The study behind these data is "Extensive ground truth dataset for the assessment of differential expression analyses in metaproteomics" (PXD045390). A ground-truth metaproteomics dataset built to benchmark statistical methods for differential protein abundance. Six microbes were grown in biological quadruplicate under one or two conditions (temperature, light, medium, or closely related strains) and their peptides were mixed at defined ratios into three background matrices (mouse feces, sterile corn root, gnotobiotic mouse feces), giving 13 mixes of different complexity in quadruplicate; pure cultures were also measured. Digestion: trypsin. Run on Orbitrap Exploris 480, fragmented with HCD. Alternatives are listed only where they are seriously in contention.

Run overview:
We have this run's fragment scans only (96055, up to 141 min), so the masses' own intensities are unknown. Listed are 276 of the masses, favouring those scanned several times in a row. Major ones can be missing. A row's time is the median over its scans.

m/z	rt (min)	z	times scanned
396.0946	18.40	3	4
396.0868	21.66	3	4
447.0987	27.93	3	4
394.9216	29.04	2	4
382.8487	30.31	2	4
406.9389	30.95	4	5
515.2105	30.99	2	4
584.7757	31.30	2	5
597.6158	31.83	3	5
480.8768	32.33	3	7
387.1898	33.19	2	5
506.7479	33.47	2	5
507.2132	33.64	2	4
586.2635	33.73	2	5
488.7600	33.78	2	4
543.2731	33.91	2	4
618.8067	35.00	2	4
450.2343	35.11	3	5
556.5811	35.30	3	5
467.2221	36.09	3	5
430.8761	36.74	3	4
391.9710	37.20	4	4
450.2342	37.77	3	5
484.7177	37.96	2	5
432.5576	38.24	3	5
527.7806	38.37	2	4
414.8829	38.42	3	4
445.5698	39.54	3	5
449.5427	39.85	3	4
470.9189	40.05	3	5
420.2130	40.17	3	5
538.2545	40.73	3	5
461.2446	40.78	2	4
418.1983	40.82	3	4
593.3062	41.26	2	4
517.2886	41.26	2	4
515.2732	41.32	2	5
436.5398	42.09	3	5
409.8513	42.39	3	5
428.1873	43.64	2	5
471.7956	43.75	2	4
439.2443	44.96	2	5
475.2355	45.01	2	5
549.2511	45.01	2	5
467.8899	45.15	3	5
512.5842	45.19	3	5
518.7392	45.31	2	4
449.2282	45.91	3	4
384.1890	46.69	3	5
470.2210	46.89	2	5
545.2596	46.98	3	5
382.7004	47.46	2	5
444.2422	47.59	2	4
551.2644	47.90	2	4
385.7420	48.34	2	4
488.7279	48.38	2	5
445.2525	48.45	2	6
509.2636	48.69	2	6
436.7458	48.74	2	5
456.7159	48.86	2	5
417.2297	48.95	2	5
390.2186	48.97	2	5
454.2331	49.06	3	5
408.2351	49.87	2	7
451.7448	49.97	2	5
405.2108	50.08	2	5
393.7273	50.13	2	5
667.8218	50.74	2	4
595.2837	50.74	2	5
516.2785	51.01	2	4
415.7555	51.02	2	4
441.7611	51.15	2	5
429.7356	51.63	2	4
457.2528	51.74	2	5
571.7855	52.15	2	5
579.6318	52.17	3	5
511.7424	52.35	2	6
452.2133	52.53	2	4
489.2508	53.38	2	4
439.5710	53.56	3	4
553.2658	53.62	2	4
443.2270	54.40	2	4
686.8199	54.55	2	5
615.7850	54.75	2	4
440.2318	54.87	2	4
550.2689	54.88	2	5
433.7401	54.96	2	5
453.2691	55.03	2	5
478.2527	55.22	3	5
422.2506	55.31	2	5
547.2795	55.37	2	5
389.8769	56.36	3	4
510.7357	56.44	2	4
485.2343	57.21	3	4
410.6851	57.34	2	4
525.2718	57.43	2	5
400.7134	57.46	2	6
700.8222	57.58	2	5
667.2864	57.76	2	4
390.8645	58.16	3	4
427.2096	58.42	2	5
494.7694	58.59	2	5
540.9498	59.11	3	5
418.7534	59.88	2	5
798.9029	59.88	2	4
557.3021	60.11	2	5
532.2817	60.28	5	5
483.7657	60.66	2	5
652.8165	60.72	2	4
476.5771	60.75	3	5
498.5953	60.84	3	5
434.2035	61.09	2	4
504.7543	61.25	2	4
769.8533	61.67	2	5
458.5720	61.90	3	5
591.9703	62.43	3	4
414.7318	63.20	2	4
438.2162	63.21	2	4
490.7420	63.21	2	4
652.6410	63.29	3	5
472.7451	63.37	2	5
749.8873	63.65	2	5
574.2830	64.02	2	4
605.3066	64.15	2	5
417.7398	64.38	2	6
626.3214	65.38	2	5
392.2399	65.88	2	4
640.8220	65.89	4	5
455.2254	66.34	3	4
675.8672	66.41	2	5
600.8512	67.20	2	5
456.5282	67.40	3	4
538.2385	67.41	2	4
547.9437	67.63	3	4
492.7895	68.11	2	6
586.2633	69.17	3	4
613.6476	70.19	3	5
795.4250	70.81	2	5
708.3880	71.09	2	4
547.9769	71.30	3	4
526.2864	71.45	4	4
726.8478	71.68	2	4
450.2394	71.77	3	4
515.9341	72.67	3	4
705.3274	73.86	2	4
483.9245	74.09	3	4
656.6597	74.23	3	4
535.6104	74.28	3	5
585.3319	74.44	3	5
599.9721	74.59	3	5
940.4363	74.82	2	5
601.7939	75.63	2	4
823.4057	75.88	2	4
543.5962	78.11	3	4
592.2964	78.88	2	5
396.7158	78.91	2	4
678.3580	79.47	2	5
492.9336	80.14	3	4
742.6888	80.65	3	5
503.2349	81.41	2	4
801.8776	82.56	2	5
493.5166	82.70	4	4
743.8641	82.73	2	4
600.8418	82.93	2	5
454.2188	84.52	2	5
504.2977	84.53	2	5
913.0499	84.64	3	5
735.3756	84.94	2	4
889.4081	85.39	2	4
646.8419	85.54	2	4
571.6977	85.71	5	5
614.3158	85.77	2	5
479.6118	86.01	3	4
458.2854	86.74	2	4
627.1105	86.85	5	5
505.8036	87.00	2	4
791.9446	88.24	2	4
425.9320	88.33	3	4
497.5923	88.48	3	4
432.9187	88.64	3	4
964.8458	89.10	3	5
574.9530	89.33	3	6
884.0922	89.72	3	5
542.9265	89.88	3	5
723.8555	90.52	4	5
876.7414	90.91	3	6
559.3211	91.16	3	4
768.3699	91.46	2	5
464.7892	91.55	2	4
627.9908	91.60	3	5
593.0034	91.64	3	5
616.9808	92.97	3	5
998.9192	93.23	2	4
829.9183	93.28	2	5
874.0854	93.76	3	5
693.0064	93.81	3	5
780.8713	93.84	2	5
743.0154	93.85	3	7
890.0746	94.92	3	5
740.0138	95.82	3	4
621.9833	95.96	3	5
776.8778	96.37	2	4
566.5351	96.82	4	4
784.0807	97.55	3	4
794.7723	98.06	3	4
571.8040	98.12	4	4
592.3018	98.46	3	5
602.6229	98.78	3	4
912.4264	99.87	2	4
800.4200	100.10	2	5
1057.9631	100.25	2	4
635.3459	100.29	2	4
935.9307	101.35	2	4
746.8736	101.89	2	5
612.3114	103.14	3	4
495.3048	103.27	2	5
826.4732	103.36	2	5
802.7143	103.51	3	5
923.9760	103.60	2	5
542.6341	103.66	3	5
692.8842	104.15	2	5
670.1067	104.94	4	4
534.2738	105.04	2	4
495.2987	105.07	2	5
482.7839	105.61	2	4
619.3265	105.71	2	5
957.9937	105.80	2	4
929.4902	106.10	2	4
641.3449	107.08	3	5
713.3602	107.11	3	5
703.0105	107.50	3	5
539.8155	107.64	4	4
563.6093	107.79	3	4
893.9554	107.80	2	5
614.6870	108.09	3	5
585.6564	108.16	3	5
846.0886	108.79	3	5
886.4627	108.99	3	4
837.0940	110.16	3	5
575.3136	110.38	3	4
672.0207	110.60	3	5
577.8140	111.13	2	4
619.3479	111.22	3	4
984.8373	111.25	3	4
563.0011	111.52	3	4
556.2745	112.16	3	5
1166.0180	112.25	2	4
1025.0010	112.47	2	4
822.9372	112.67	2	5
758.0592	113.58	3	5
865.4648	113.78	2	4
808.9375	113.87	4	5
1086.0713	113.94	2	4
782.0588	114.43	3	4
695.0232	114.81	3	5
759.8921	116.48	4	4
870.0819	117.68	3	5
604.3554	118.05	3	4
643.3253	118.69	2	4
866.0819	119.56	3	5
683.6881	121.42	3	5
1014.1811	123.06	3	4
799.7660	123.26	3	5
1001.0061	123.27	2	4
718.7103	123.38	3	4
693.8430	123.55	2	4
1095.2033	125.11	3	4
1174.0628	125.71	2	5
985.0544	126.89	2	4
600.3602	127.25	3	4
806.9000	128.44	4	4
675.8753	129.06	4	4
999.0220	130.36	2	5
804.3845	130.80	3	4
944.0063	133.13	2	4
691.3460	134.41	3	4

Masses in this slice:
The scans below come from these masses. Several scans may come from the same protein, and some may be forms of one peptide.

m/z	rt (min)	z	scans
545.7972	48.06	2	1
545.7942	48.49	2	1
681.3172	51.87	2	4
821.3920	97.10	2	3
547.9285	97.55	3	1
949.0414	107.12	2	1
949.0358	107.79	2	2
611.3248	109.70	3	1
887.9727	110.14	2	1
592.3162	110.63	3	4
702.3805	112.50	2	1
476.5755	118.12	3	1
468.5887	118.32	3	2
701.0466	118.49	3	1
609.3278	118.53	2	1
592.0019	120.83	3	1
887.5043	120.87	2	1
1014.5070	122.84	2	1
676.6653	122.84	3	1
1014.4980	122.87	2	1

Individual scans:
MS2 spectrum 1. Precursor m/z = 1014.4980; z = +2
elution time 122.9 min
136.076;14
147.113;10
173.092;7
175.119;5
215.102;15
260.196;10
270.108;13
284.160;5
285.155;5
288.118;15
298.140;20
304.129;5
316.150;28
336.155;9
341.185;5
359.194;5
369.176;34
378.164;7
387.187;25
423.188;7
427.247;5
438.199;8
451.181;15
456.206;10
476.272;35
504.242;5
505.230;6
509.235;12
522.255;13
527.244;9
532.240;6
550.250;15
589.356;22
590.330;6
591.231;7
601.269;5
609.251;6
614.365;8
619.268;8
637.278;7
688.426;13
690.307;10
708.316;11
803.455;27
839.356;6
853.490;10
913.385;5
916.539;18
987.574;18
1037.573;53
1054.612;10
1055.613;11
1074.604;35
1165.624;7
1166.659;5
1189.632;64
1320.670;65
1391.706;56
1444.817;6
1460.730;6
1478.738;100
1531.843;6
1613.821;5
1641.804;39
What each peak is:
y14	1478.738
y12	1320.670
y11	1189.632
y13	1391.706
y15	1641.804
y4	476.272
y10	1074.604
b4-H2O	369.176
b3	316.150
y7	803.455
b4	387.187
y5	589.356
b3-H2O	298.140
y9	987.574
y8	916.539
b5	550.250
b2	215.102
internal-DTAY	451.181
internal-DTA	288.118
imm. Y	136.076
internal-DTA-H2O	270.108
y6	688.426
a5	522.255
b7	708.316
y2	260.196
y1	147.113
b7-H2O	690.307
internal-TAY	336.155
b6-H2O	619.268
internal-TAYS	423.188
internal-TA	173.092
b6	637.278
b5-H2O	532.240
y14-H2O	1460.730
b8	839.356
a4	359.194
Peptide call: VDTAYSAMDSAIDVISEIK
Est. probability: 0.98
Source protein: Flagellin (flaC, Q1MLD9, Rhizobium johnstonii)
Another precursor seems to contribute: EISLFPMNQQAQDLLM[+15.9949]GAPSPAAPTQLR (3+), giving y1 175.119, y5 614.365, y8 853.490, y10 1037.573, y12 1165.624

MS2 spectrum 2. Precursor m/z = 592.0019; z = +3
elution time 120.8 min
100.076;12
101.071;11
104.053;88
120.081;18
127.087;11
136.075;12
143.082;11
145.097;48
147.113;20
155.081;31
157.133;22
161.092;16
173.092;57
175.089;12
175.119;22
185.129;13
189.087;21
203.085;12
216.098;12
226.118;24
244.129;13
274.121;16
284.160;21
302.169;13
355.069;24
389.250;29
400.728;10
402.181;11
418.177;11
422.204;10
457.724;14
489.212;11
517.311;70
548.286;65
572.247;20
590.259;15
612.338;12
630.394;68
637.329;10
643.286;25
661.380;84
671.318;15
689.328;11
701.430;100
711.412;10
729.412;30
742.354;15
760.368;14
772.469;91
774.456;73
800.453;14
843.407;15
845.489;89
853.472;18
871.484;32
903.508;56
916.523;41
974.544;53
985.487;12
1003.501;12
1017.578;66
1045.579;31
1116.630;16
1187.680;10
What each peak is:
y6	701.430
y7	772.469
imm. M	104.053
y4	517.311
y5	630.394
y8	903.508
y9	974.544
b9	871.484
y10	1045.579
b7	729.412
y3	389.250
internal-AL-CO	157.133
y1	175.119
b2	189.087
b3-H2O	284.160
b9-H2O	853.472
a2	161.092
internal-AAM	274.121
b8	800.453
b3	302.169
internal-AL	185.129
b6-H2O	612.338
internal-AM-CO	175.089
internal-AM	203.085
internal-TN	216.098
imm. Q	101.071
internal-AA	143.082
b7-H2O	711.412
Peptide call: TSILTNVAAMAALQTLR
Est. probability: 0.99
Source protein: Flagellin (flaC, Q1MLD9, Rhizobium johnstonii)
Another precursor seems to contribute: ATASGMAAVTAAILC[+57.0215]QLK (3+), giving y1 147.113, b2 173.092, b3 244.129, y4 548.286, b7 590.259, b9 760.368, y6 774.456, y7 845.489, y8 916.523, y9 1017.578, y11 1187.680

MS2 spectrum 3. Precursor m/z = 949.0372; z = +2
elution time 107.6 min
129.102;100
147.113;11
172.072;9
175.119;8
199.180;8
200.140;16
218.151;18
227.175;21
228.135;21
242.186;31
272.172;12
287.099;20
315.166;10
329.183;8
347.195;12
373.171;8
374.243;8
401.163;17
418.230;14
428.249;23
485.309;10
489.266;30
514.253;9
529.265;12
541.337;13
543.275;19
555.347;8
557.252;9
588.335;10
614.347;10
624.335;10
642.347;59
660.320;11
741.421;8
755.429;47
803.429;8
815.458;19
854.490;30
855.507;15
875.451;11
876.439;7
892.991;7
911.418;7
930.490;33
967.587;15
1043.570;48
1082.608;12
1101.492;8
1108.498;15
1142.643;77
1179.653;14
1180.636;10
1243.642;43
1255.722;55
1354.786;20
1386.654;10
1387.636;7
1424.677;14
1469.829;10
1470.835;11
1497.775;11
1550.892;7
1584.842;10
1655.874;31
What each peak is:
y1-H2O	129.102
y11	1142.643
b6	642.347
y12	1255.722
y10	1043.570
b7	755.429
y9	930.490
y16	1655.874
b2	242.186
y5	489.266
b8	854.490
b4	428.249
internal-NL	228.135
y13	1354.786
b5	543.275
y8	815.458
y2	218.151
internal-ADDV	401.163
y2-H2O	200.140
b9	967.587
y4	418.230
b10	1082.608
y3	347.195
y1	147.113
y14 iso1	1470.835
b6-H2O	624.335
y6	588.335
y15	1584.842
internal-KAD	315.166
a6	614.347
y14	1469.829
y3-H2O	329.183
b15	1550.892
Peptide call: IKADDVIVIDNLVAAEAK
Est. probability: 0.99
Source protein: Large ribosomal subunit protein uL4 (rplD, Q1MIE0, Rhizobium johnstonii)

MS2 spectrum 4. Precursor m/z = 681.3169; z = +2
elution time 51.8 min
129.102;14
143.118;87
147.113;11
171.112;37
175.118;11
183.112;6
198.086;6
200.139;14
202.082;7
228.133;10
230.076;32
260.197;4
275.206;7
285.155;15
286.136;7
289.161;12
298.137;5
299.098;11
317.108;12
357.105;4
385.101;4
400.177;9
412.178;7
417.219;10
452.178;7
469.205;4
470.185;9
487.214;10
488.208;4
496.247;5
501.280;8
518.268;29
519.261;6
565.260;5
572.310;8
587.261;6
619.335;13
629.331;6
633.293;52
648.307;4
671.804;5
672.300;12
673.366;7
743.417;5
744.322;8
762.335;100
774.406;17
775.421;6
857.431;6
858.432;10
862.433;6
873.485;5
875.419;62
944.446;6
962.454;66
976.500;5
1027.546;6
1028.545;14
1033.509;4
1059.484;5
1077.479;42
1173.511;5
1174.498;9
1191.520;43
What each peak is:
y6	762.335
a2	143.118
y8	962.454
y7	875.419
y5	633.293
y10	1191.520
y9	1077.479
b2	171.112
internal-ND	230.076
y4	518.268
b3	285.155
internal-IN-CO	200.139
internal-NDS	317.108
y2	289.161
internal-NDS-H2O	299.098
y1	175.118
b5	487.214
y3	417.219
internal-IN	228.133
b5-NH3	470.185
y10-NH3	1174.498
b4	400.177
y6-H2O	744.322
internal-ND-CO	202.082
y10-H2O^2	587.261
y8-H2O	944.446
y10-H2O	1173.511
b5-H2O	469.205
Peptide call: GINDSLEDTQNR
Est. probability: 0.99
Source protein: Flagellin (flaC, Q1MLD9, Rhizobium johnstonii)

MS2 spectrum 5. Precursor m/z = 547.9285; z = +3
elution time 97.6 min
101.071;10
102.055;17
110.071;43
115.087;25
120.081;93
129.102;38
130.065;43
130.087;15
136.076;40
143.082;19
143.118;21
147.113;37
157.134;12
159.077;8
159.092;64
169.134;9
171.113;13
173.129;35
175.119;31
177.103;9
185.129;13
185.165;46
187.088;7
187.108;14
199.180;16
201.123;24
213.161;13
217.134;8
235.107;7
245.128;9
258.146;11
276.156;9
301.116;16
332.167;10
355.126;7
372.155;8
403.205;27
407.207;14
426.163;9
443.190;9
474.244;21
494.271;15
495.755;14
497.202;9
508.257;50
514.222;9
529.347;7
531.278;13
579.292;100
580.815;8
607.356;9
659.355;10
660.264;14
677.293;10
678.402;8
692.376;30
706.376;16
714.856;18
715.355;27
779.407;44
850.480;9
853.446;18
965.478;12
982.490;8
What each peak is:
y5	579.292
imm. W	159.092
y4	508.257
y7	779.407
imm. Y	136.076
y1	175.119
y6	692.376
a2	115.087
y8-H2O^2	474.244
b2	143.082
internal-ADN	301.116
y3	407.207
b7-NH3	660.264
y8	965.478
b7	677.293
b6	514.222
b5	443.190
b6-NH3	497.202
b5-NH3	426.163
b4	372.155
b4-NH3	355.126
Peptide call: AADNAAYWSIATTMR
Est. probability: 0.99
Source protein: Flagellin (flaC, Q1MLD9, Rhizobium johnstonii)

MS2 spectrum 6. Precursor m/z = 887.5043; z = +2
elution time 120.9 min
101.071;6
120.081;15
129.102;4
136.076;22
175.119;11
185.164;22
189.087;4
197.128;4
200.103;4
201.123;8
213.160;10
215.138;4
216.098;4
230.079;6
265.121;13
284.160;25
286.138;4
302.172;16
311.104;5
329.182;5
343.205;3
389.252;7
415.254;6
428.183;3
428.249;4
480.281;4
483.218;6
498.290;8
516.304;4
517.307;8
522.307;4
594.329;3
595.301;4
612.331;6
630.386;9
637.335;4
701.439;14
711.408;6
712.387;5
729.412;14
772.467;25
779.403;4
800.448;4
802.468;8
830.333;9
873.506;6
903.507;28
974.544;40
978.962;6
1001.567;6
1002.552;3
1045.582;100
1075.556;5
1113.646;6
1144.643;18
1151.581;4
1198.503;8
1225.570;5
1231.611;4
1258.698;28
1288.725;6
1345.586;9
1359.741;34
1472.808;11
The same neutral mass as scan 2, in a different charge state and at about the same time. The peaks in common include scan 2's y3, y4, y5, y6, y7, y8, y9 and y10.
What each peak is:
y10	1045.582
y9	974.544
y13	1359.741
y8	903.507
y12	1258.698
y7	772.467
b3-H2O	284.160
y11	1144.643
b3	302.172
b7	729.412
y6	701.439
y1	175.119
y14	1472.808
y5	630.386
y4	517.307
internal-SI	201.123
b5-H2O	498.290
y3	389.252
imm. Q	101.071
b4	415.254
b6-H2O	612.331
b7-H2O	711.408
b7-NH3	712.387
internal-LTN	329.182
b5	516.304
b2	189.087
internal-LT	215.138
internal-LTNV	428.249
internal-TN	216.098
b8	800.448
internal-LT-H2O	197.128
Peptide call: TSILTNVAAMAALQTLR
Est. probability: 0.90
Source protein: Flagellin (flaC, Q1MLD9, Rhizobium johnstonii)

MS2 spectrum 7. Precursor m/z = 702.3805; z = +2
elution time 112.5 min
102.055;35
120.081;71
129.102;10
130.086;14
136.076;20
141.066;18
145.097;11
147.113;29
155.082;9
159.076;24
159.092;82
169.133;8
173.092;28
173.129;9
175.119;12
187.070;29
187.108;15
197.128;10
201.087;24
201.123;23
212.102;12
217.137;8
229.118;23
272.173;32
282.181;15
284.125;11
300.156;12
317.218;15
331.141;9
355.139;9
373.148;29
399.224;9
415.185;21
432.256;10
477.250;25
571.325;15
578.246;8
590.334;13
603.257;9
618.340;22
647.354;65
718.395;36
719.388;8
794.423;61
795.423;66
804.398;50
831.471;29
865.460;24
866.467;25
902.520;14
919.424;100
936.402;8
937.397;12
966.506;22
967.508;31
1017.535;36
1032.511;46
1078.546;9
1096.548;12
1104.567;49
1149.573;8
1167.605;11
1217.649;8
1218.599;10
What each peak is:
imm. F	120.081
y10	1104.567
y9	1017.535
y6	718.395
imm. E	102.055
y2	272.173
y7	831.471
b3-H2O	282.181
y5	571.325
b2	187.108
y8	902.520
y1	175.119
y11	1217.649
Peptide call: VSLSDAIFGLEPR
Est. probability: 0.99
Source protein: Large ribosomal subunit protein uL4 (rplD, Q1MIE0, Rhizobium johnstonii)
Another precursor seems to contribute: ADIDYGTAEAETAFGIC[+57.0215]GIK (3+), giving y1 147.113, b2 187.070, b3 300.156, y3 317.218, b4 415.185, y4 477.250, b5 578.246, y5 590.334, y6 647.354, y7 794.423, y8 865.460, b9 936.402, y9 966.506

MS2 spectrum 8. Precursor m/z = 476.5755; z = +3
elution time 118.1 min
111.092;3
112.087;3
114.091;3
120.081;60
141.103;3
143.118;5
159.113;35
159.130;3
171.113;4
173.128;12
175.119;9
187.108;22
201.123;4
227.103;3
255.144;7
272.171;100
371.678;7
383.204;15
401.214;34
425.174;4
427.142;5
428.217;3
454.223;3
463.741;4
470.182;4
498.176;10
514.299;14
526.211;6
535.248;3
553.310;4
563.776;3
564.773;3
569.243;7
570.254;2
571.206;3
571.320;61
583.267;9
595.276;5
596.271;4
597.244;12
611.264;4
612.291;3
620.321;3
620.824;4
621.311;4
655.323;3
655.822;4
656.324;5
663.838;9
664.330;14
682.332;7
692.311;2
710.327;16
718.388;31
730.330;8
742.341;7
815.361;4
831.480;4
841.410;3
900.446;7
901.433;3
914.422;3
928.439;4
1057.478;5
What each peak is: none
Peptide call: no confident match

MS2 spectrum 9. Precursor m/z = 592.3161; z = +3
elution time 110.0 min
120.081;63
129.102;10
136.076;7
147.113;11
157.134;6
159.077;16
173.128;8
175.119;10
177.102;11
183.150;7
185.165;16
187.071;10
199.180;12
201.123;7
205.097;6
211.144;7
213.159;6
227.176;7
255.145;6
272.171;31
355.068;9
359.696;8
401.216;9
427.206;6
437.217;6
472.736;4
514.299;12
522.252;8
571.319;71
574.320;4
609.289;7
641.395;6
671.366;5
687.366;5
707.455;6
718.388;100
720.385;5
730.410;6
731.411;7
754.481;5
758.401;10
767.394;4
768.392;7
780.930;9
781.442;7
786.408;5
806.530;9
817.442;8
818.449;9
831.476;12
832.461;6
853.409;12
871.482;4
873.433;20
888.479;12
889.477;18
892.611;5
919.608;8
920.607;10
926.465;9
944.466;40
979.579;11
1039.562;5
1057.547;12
Against scan 7, this peptide measures about 371.18 Da heavier. Recurring here: scan 7's y1, y2, y5, y6 and y7.
What each peak is:
y6	718.388
y5	571.319
imm. F	120.081
b10	944.466
y2	272.171
b9	873.433
a2	159.077
y4	514.299
b11	1057.547
y7	831.476
internal-FG-CO	177.102
b2	187.071
b8	758.401
y1	175.119
y3	401.216
b10-H2O	926.465
y6^2	359.696
internal-SL-CO	173.128
internal-SL	201.123
y2-NH3	255.145
internal-FG	205.097
b9^2	437.217
b7	671.366
b10^2	472.736
Peptide call: DAGKVSLSDAIFGLEPR
Est. probability: 0.99
Source protein: Large ribosomal subunit protein uL4 (rplD, Q1MIE0, Rhizobium johnstonii)
Another precursor seems to contribute: LLDIDNTVASGVENIAK (3+), giving y1 147.113, b2 227.176, y5 574.320, y7 730.410, y8 817.442, y9 888.479

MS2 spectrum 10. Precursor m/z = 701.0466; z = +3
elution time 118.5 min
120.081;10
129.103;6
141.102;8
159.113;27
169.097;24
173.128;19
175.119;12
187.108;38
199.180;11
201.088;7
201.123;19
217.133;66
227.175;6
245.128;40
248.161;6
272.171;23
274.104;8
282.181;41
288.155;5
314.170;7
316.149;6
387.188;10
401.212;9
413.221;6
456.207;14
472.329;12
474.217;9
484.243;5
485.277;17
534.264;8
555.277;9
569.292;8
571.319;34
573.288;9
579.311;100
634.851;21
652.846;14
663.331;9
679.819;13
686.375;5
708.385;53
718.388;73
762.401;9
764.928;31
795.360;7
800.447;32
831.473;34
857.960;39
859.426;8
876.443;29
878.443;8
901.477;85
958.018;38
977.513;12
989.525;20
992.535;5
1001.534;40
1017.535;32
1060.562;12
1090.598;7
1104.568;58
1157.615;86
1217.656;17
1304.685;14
What each peak is:
y16^2	901.477
y12^2	708.385
b3-H2O	282.181
y18^2	1001.534
y15^2	857.960
b2	187.108
y17^2	958.018
y14^2	800.447
y13^2	764.928
a2	159.113
b2-H2O	169.097
y11^2	634.851
y8^2	485.277
y1	175.119
y4	472.329
internal-LSDA	387.188
imm. F	120.081
b6-H2O	555.277
b6	573.288
internal-SDA	274.104
internal-LSD	316.149
y18-H2O^2	992.535
b5-H2O	484.243
b7	686.375
internal-SLS	288.155
Peptide call: VSLSDAIFGLEPREDILAR
Est. probability: 0.99
Source protein: Large ribosomal subunit protein uL4 (rplD, Q1MIE0, Rhizobium johnstonii)

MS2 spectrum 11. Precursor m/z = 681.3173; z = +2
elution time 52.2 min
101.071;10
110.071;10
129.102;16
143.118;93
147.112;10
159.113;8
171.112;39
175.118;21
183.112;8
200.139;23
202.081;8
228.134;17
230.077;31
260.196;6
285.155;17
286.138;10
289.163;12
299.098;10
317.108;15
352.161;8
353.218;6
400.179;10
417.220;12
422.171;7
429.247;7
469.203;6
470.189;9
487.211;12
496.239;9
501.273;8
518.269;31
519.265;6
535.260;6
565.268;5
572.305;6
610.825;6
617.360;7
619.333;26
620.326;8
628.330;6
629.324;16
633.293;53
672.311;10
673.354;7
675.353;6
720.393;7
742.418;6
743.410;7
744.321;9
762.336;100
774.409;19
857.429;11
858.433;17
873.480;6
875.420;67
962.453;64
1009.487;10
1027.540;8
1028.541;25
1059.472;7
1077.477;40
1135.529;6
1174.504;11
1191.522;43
Same precursor as scan 4 and at about the same time. Shared peaks include scan 4's y3, y4, y5, y6, y7, y8, y9 and y10.
What each peak is:
y6	762.336
a2	143.118
y7	875.420
y8	962.453
y5	633.293
y10	1191.522
y9	1077.477
b2	171.112
internal-ND	230.077
y4	518.269
internal-IN-CO	200.139
y1	175.118
b3	285.155
internal-IN	228.134
internal-NDS	317.108
y3	417.220
b5	487.211
y2	289.163
y10-NH3	1174.504
prec-H2O^2	672.311
b4	400.179
internal-NDS-H2O	299.098
imm. Q	101.071
y6-H2O	744.321
b5-NH3	470.189
internal-ND-CO	202.081
y9-H2O	1059.472
b5-H2O	469.203
Peptide call: GINDSLEDTQNR
Est. probability: 0.99
Source protein: Flagellin (flaC, Q1MLD9, Rhizobium johnstonii)

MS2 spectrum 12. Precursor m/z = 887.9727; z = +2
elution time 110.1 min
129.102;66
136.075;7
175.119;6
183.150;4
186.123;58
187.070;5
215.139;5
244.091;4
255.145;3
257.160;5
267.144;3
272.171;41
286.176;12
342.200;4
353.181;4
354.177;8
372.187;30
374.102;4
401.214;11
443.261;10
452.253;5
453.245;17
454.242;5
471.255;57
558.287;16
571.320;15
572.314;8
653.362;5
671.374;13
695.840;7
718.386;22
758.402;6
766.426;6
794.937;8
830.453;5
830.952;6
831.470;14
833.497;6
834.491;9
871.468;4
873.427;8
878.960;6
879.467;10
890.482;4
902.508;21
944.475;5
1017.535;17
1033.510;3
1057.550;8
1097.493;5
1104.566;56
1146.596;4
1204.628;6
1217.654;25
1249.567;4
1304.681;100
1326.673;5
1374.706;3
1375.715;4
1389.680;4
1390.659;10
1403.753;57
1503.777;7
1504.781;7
Same neutral mass as scan 9, at another charge and at about the same time. Shared peaks include scan 9's b10, b11, y1, y2, y3, y5, y6 and y7.
What each peak is:
y12	1304.681
internal-GK	186.123
b5	471.255
y13	1403.753
y10	1104.566
y2	272.171
b4	372.187
y11	1217.654
y6	718.386
y8	902.508
y9	1017.535
b5-H2O	453.245
b6	558.287
y5	571.320
y7	831.470
b7	671.374
y3	401.214
prec-H2O^2 iso1	879.467
a5	443.261
b4-H2O	354.177
b9	873.427
b11	1057.550
y15^2	794.937
b15 iso1	1504.781
b15	1503.777
y16^2 iso1	830.952
prec-H2O^2	878.960
b12	1204.628
b8	758.402
y1	175.119
y14^2	766.426
b7-H2O	653.362
y16^2	830.453
b2	187.070
internal-AGK	257.160
b10	944.475
b3	244.091
y2-NH3	255.145
Peptide call: DAGKVSLSDAIFGLEPR
Est. probability: 0.99
Source protein: Large ribosomal subunit protein uL4 (rplD, Q1MIE0, Rhizobium johnstonii)

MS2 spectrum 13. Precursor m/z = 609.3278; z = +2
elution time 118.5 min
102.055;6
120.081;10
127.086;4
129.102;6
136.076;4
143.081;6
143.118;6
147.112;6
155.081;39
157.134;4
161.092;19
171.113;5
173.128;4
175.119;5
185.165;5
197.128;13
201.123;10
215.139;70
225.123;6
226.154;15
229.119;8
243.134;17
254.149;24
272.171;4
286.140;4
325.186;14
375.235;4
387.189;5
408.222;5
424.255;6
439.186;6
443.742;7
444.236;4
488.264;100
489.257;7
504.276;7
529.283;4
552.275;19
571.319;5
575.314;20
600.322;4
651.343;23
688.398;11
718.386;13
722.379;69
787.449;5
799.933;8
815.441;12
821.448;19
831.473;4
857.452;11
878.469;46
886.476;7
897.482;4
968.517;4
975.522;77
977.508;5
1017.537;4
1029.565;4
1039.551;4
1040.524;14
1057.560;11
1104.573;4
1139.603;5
Against scan 7, the neutral mass is about 186.11 Da lighter. Recurring here: scan 7's y1, y2, y5, y6, y7, y9 and y10.
What each peak is:
y6	718.386
imm. F	120.081
b2	201.123
imm. E	102.055
y5	571.319
b4	387.189
y1	175.119
y2	272.171
prec-H2O^2	600.322
y9	1017.537
y10	1104.573
y7	831.473
a2	173.128
Peptide call: LSDAIFGLEPR
Est. probability: 0.85
Source protein: Large ribosomal subunit protein uL4 (rplD, Q1MIE0, Rhizobium johnstonii)

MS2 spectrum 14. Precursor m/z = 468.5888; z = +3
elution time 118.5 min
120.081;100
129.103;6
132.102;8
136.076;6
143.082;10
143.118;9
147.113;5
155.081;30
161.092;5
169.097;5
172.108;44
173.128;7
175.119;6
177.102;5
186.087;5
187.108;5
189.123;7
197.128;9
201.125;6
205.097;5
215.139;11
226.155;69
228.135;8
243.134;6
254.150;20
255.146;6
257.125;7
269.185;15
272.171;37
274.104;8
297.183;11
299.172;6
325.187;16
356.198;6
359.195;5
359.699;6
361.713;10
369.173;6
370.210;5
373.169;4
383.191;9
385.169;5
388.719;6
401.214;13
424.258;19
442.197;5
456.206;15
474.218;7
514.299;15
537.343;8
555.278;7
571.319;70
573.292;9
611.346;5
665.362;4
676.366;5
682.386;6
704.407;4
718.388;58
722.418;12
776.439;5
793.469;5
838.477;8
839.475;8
The same neutral mass as scan 7, in a different charge state, but 6 min later. Shared peaks include that scan's b2, y1, y2, y5 and y6.
What each peak is:
imm. F	120.081
y5	571.319
y6	718.388
y2	272.171
y4	514.299
y3	401.214
b6	573.292
internal-SDA	274.104
b6-H2O	555.278
y6^2	359.699
y1	175.119
y2-NH3	255.146
b2	187.108
b2-H2O	169.097
Peptide call: VSLSDAIFGLEPR
Est. probability: 0.99
Source protein: Large ribosomal subunit protein uL4 (rplD, Q1MIE0, Rhizobium johnstonii)

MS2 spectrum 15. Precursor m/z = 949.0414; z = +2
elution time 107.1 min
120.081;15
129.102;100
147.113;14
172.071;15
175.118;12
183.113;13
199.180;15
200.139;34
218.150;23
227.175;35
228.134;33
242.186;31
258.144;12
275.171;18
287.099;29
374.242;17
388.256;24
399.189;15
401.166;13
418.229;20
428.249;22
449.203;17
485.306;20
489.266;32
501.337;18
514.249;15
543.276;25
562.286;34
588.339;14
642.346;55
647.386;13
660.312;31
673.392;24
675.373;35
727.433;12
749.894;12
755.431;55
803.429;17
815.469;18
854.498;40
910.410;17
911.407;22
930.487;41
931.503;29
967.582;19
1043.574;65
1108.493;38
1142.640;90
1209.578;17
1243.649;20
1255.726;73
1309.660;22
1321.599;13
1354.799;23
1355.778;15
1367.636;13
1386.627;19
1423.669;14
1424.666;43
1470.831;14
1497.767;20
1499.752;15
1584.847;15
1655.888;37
The same precursor as scan 3 and at about the same time. Shared peaks include that scan's y8, y9, y10, y11, y12, y13, y15 and y16.
What each peak is:
y1-H2O	129.102
y11	1142.640
y12	1255.726
y10	1043.574
b6	642.346
b7	755.431
y9	930.487
b8	854.498
y16	1655.888
y2-H2O	200.139
internal-NL	228.134
y5	489.266
b2	242.186
b5	543.276
y2	218.150
y13	1354.799
b4	428.249
y4	418.229
b9	967.582
y8	815.469
y15	1584.847
y6	588.339
y1	147.113
internal-ADDV	401.166
a7	727.433
Peptide call: IKADDVIVIDNLVAAEAK
Est. probability: 0.90
Source protein: Large ribosomal subunit protein uL4 (rplD, Q1MIE0, Rhizobium johnstonii)
Another precursor seems to contribute: ILFVGGTGQISYPC[+57.0215]VER (2+), giving y1 175.118, b2 227.175, b3 374.242, y5 660.312, y7 910.410, y13 1423.669

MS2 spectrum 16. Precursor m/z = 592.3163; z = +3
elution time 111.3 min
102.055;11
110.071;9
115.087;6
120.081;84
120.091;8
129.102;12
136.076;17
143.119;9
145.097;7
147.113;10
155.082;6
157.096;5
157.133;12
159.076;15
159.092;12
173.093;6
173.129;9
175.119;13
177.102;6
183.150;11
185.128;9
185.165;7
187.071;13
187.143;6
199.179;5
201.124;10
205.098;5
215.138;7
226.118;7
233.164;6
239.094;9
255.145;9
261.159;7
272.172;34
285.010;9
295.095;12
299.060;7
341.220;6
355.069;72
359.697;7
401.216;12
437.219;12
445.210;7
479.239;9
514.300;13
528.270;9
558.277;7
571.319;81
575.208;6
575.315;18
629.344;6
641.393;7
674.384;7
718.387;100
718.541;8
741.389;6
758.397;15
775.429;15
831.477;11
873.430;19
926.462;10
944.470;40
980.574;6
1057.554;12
Same precursor as scan 9. Shared peaks include that scan's y1, y2, y3, y4, y5, y6, y6^2 and y7.
What each peak is:
y6	718.387
imm. F	120.081
y5	571.319
b10	944.470
y2	272.172
b9	873.430
a2	159.076
b8	758.397
y4	514.300
b2	187.071
y1	175.119
b11	1057.554
y3	401.216
internal-AI-CO	157.133
b9^2	437.219
imm. E	102.055
y7	831.477
internal-SL	201.124
b10-H2O	926.462
y2-NH3	255.145
internal-SL-CO	173.129
internal-AI	185.128
y6^2	359.697
internal-IF	261.159
internal-IF-CO	233.164
internal-FG-CO	177.102
internal-FG	205.098
Peptide call: DAGKVSLSDAIFGLEPR
Est. probability: 0.99
Source protein: Large ribosomal subunit protein uL4 (rplD, Q1MIE0, Rhizobium johnstonii)

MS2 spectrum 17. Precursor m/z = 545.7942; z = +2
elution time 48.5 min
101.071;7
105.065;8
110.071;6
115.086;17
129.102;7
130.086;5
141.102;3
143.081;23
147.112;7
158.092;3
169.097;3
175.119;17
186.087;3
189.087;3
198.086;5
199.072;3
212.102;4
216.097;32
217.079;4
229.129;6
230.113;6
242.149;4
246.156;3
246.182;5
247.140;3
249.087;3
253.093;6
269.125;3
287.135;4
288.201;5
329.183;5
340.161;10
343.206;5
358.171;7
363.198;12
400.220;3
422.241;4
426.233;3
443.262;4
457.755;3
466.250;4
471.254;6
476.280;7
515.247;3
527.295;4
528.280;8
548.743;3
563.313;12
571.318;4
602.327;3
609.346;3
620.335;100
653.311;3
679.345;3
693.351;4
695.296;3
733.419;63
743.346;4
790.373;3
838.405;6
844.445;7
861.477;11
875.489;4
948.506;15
What each peak is:
y6	620.335
y7	733.419
internal-SQ	216.097
b2	143.081
y1	175.119
a2	115.086
y9	948.506
y3	363.198
y5	563.313
y8	861.477
b4-H2O	340.161
b6	528.280
b4	358.171
y4	476.280
y8-NH3	844.445
imm. Q	101.071
b5	471.254
b3	230.113
internal-SQL	329.183
internal-SQ-H2O	198.086
y8-H2O^2	422.241
internal-ASQ	287.135
b3-H2O	212.102
a5	443.262
internal-QL	242.149
y1-NH3	158.092
internal-ASQL	400.220
internal-ST	189.087
y6-H2O	602.327
internal-ASQ-H2O	269.125
Peptide call: AASQLGSISTR
Est. probability: 0.99
Source protein: Flagellin (flaC, Q1MLD9, Rhizobium johnstonii)

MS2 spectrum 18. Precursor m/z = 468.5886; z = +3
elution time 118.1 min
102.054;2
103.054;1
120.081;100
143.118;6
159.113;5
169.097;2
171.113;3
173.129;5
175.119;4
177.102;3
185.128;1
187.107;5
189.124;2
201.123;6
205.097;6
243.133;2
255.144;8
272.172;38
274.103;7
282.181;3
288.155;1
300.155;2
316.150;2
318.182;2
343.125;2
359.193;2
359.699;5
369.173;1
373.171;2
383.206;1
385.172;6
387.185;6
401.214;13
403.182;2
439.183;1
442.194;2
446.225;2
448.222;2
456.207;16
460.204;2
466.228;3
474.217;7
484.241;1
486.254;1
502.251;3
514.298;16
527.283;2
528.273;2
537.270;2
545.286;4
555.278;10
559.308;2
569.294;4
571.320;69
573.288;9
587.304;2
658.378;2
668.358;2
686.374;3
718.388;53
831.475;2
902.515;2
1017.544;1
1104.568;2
Same precursor as scan 14 and at about the same time. Shared peaks include scan 14's b6, y1, y2, y3, y4, y5, y6 and y6^2.
What each peak is:
imm. F	120.081
y5	571.320
y6	718.388
y2	272.172
y4	514.298
y3	401.214
b6-H2O	555.278
b6	573.288
y2-NH3	255.144
internal-SDA	274.103
internal-FG	205.097
internal-GL-CO	143.118
internal-LSDA	387.185
internal-SL	201.123
b2	187.107
a2	159.113
internal-SL-CO	173.129
y6^2	359.699
y1	175.119
b5	502.251
b7	686.374
b3-H2O	282.181
internal-GL	171.113
internal-FG-CO	177.102
internal-LSD	316.150
y7	831.475
y10	1104.568
y8	902.515
b7-H2O	668.358
a7	658.378
b2-H2O	169.097
imm. E	102.054
internal-LE	243.133
internal-DAI	300.155
internal-IFG	318.182
internal-SLSD	403.182
b5-H2O	484.241
internal-SLS	288.155
y3-H2O	383.206
internal-AI	185.128
y9	1017.544
Peptide call: VSLSDAIFGLEPR
Est. probability: 0.99
Source protein: Large ribosomal subunit protein uL4 (rplD, Q1MIE0, Rhizobium johnstonii)

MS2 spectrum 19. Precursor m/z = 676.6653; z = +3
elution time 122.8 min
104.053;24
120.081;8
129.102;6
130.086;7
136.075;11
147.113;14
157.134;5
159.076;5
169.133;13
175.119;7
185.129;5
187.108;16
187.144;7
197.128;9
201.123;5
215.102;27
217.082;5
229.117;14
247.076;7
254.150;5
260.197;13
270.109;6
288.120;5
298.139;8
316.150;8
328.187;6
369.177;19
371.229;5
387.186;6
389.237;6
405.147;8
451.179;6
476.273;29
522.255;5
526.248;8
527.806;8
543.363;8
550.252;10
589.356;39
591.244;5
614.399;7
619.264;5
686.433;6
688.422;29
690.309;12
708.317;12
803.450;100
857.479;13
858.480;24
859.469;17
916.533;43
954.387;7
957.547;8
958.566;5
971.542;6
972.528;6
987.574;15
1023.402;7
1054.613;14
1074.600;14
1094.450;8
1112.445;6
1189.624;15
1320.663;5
The same neutral mass as scan 1, in a different charge state and at about the same time. Recurring here: scan 1's y5, y6, y7, y8, y9, y10, y11 and y12.
What each peak is:
y7	803.450
y8	916.533
y5	589.356
y4	476.273
y6	688.422
b2	215.102
imm. M	104.053
b4-H2O	369.177
a2	187.108
y9	987.574
y11	1189.624
y1	147.113
y10	1074.600
internal-ID	229.117
y2	260.197
b7	708.317
b7-H2O	690.309
imm. Y	136.075
b5	550.252
b3	316.150
b11-H2O	1094.450
b3-H2O	298.139
b10-H2O	1023.402
b9	954.387
y1-NH3	130.086
internal-MD	247.076
y1-H2O	129.102
b11	1112.445
y3	389.237
b4	387.186
internal-DTA-H2O	270.109
internal-IDV	328.187
internal-DTAY	451.179
internal-SA	159.076
internal-DTA	288.120
internal-IS	201.123
internal-AI-CO	157.134
internal-DT	217.082
a5	522.255
y12	1320.663
b6-H2O	619.264
internal-AI	185.129
y3-H2O	371.229
Peptide call: VDTAYSAMDSAIDVISEIK
Est. probability: 0.60
Alternatives: VDTAYSAMDSALDIVSEIK (0.35)
Source protein: Flagellin (flaC, Q1MLD9, Rhizobium johnstonii), if the peptide is right

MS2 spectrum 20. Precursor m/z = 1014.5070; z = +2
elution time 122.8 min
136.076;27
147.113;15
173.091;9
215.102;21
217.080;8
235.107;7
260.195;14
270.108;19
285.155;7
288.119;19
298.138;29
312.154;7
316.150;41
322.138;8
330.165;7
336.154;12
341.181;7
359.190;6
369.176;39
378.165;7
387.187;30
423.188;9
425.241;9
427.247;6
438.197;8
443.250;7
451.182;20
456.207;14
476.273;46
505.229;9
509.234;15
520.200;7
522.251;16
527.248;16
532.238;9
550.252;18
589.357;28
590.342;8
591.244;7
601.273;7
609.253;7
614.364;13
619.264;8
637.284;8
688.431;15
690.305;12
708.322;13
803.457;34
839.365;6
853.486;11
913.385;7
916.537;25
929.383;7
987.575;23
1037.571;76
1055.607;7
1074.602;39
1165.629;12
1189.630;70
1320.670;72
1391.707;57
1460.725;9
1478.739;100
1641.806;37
The same precursor as scan 1 and at about the same time. Shared peaks include scan 1's y8, y9, y10, y11, y12, y13, y14 and y15.
What each peak is:
y14	1478.739
y12	1320.670
y11	1189.630
y13	1391.707
y4	476.273
b3	316.150
b4-H2O	369.176
y10	1074.602
y15	1641.806
y7	803.457
b4	387.187
b3-H2O	298.138
y5	589.357
imm. Y	136.076
y8	916.537
y9	987.575
b2	215.102
internal-DTAY	451.182
internal-DTA-H2O	270.108
internal-DTA	288.119
b5	550.252
y6	688.431
y1	147.113
y2	260.195
b7	708.322
b7-H2O	690.305
internal-TAY	336.154
internal-TAYS	423.188
b5-H2O	532.238
internal-TA	173.091
y14-H2O	1460.725
internal-DT	217.080
b6-H2O	619.264
b6	637.284
internal-AYS	322.138
internal-ISEI	443.250
internal-ISE	330.165
internal-ISE-H2O	312.154
internal-AY	235.107
b8	839.365
Peptide call: VDTAYSAMDSAIDVISEIK
Est. probability: 0.90
Source protein: Flagellin (flaC, Q1MLD9, Rhizobium johnstonii)

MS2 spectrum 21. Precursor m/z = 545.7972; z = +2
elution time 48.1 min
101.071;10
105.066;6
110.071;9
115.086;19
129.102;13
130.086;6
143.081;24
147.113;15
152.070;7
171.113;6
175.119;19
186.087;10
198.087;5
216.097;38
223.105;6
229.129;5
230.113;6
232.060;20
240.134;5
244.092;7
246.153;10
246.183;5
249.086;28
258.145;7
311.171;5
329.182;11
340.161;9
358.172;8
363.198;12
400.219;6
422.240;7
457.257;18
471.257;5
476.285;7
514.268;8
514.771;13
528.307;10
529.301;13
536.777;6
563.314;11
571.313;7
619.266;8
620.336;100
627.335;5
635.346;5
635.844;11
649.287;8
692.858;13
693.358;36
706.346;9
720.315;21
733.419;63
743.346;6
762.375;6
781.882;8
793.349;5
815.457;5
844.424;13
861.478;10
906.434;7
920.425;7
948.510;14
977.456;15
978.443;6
Same precursor as scan 17 and at about the same time. Recurring here: that scan's y1, y3, y4, y5, y6, y7, y8 and y9.
What each peak is:
y6	620.336
y7	733.419
b2	143.081
y1	175.119
a2	115.086
y9	948.510
y3	363.198
y5	563.314
internal-SQL	329.182
imm. Q	101.071
y8	861.478
b4-H2O	340.161
b4	358.172
internal-LGS	258.145
y4	476.285
y8-H2O^2	422.240
b3	230.113
internal-ASQL	400.219
internal-LGS-H2O	240.134
b5	471.257
internal-SQL-H2O	311.171
Peptide call: AASQLGSISTR
Est. probability: 0.99
Source protein: Flagellin (flaC, Q1MLD9, Rhizobium johnstonii)

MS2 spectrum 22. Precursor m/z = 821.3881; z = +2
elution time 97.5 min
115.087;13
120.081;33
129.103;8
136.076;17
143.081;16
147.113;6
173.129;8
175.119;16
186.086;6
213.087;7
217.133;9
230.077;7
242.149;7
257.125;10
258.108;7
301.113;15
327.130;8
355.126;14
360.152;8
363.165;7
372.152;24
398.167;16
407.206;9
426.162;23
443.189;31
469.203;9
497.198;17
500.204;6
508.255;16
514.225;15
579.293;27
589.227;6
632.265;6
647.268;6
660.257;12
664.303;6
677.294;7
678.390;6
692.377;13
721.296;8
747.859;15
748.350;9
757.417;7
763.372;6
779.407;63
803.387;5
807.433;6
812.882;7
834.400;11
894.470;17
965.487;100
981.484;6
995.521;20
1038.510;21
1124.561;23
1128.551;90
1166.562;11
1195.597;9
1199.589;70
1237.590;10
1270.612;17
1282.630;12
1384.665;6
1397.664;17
The same neutral mass as scan 5, in a different charge state and at about the same time. Shared peaks include that scan's b7, y1, y3, y4, y5, y6, y7 and y8.
What each peak is:
y8	965.487
y9	1128.551
y10	1199.589
y7	779.407
b5	443.189
y5	579.293
b4	372.152
b5-NH3	426.162
imm. Y	136.076
b6-NH3	497.198
b2	143.081
y4	508.255
y1	175.119
internal-ADN	301.113
b6	514.225
b4-NH3	355.126
y6	692.377
a2	115.087
b7-NH3	660.257
internal-NAA	257.125
y3	407.206
prec-NH3^2	812.882
internal-DN	230.077
b3	258.108
b7	677.294
internal-NA	186.086
y12	1384.665
Peptide call: AADNAAYWSIATTMR
Est. probability: 0.99
Source protein: Flagellin (flaC, Q1MLD9, Rhizobium johnstonii)
Another precursor seems to contribute: FPDSAETSEALATFR (2+), giving b6 647.268, y6 678.390, y7 807.433, y8 894.470, y9 995.521, y10 1124.561, y11 1195.597, y12 1282.630

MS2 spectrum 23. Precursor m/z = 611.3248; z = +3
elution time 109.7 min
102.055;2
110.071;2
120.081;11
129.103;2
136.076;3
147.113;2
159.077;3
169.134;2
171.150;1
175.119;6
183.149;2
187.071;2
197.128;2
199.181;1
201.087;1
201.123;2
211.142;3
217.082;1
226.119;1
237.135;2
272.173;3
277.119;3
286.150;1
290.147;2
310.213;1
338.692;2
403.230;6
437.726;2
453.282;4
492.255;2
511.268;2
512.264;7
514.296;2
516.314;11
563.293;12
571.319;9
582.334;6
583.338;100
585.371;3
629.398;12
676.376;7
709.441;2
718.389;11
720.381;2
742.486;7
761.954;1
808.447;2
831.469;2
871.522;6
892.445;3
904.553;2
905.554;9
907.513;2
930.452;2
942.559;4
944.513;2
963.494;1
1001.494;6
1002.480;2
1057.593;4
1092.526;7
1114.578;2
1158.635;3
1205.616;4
Compared with scan 12, the neutral mass is about 57.02 Da heavier. Recurring here: scan 12's b2, y1, y2, y5, y6 and y7. Shifted by that mass: that scan's b9 to 930.452, b10 to 1001.494, b11 to 1114.578.
What each peak is:
y6	718.389
imm. F	120.081
y5	571.319
b10	1001.494
y1	175.119
y2	272.173
a2	159.077
b9	930.452
imm. E	102.055
b2	187.071
y4	514.296
b11	1114.578
y7	831.469
Peptide call: DAGK[+57.0215]VSLSDAIFGLEPR
Est. probability: 0.60
Alternatives: DAGKVSLSD[+57.0215]AIFGLEPR (0.05)
Source protein: Large ribosomal subunit protein uL4 (rplD, Q1MIE0, Rhizobium johnstonii), if the peptide is right

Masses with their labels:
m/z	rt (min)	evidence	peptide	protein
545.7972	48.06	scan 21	AASQLGSISTR	flaC
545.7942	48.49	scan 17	AASQLGSISTR	flaC
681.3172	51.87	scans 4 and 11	GINDSLEDTQNR	flaC
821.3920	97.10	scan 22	AADNAAYWSIATTMR	flaC
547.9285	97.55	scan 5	AADNAAYWSIATTMR	flaC
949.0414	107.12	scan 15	IKADDVIVIDNLVAAEAK	rplD
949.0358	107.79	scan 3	IKADDVIVIDNLVAAEAK	rplD
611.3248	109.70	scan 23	DAGK[+57.0215]VSLSDAIFGLEPR (uncertain)	rplD, if the peptide is right
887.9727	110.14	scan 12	DAGKVSLSDAIFGLEPR	rplD
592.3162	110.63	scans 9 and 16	DAGKVSLSDAIFGLEPR	rplD
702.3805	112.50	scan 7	VSLSDAIFGLEPR	rplD
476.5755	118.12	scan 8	no label	-
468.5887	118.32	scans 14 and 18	VSLSDAIFGLEPR	rplD
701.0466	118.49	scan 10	VSLSDAIFGLEPREDILAR	rplD
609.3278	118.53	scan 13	LSDAIFGLEPR	rplD
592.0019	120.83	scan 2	TSILTNVAAMAALQTLR	flaC
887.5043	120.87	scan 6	TSILTNVAAMAALQTLR	flaC
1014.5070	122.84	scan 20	VDTAYSAMDSAIDVISEIK	flaC
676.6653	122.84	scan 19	VDTAYSAMDSAIDVISEIK (uncertain)	flaC, if the peptide is right
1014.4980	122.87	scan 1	VDTAYSAMDSAIDVISEIK	flaC

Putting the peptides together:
- Scans 1, 2, 4, 5, 6, 11, 17, 20, 21 and 22: 5 peptides of Flagellin (flaC, Q1MLD9, Rhizobium johnstonii). These scans cover residues 2-30, 40-54, 74-92 and 229-239 of its 303 residues. Scan 19 may belong here too.
- Scans 3, 7, 9, 10, 12, 13, 14, 15, 16 and 18: 5 peptides of Large ribosomal subunit protein uL4 (rplD, Q1MIE0, Rhizobium johnstonii). These scans cover residues 12-34 and 117-134 of its 206 residues. Scan 23 may belong here too.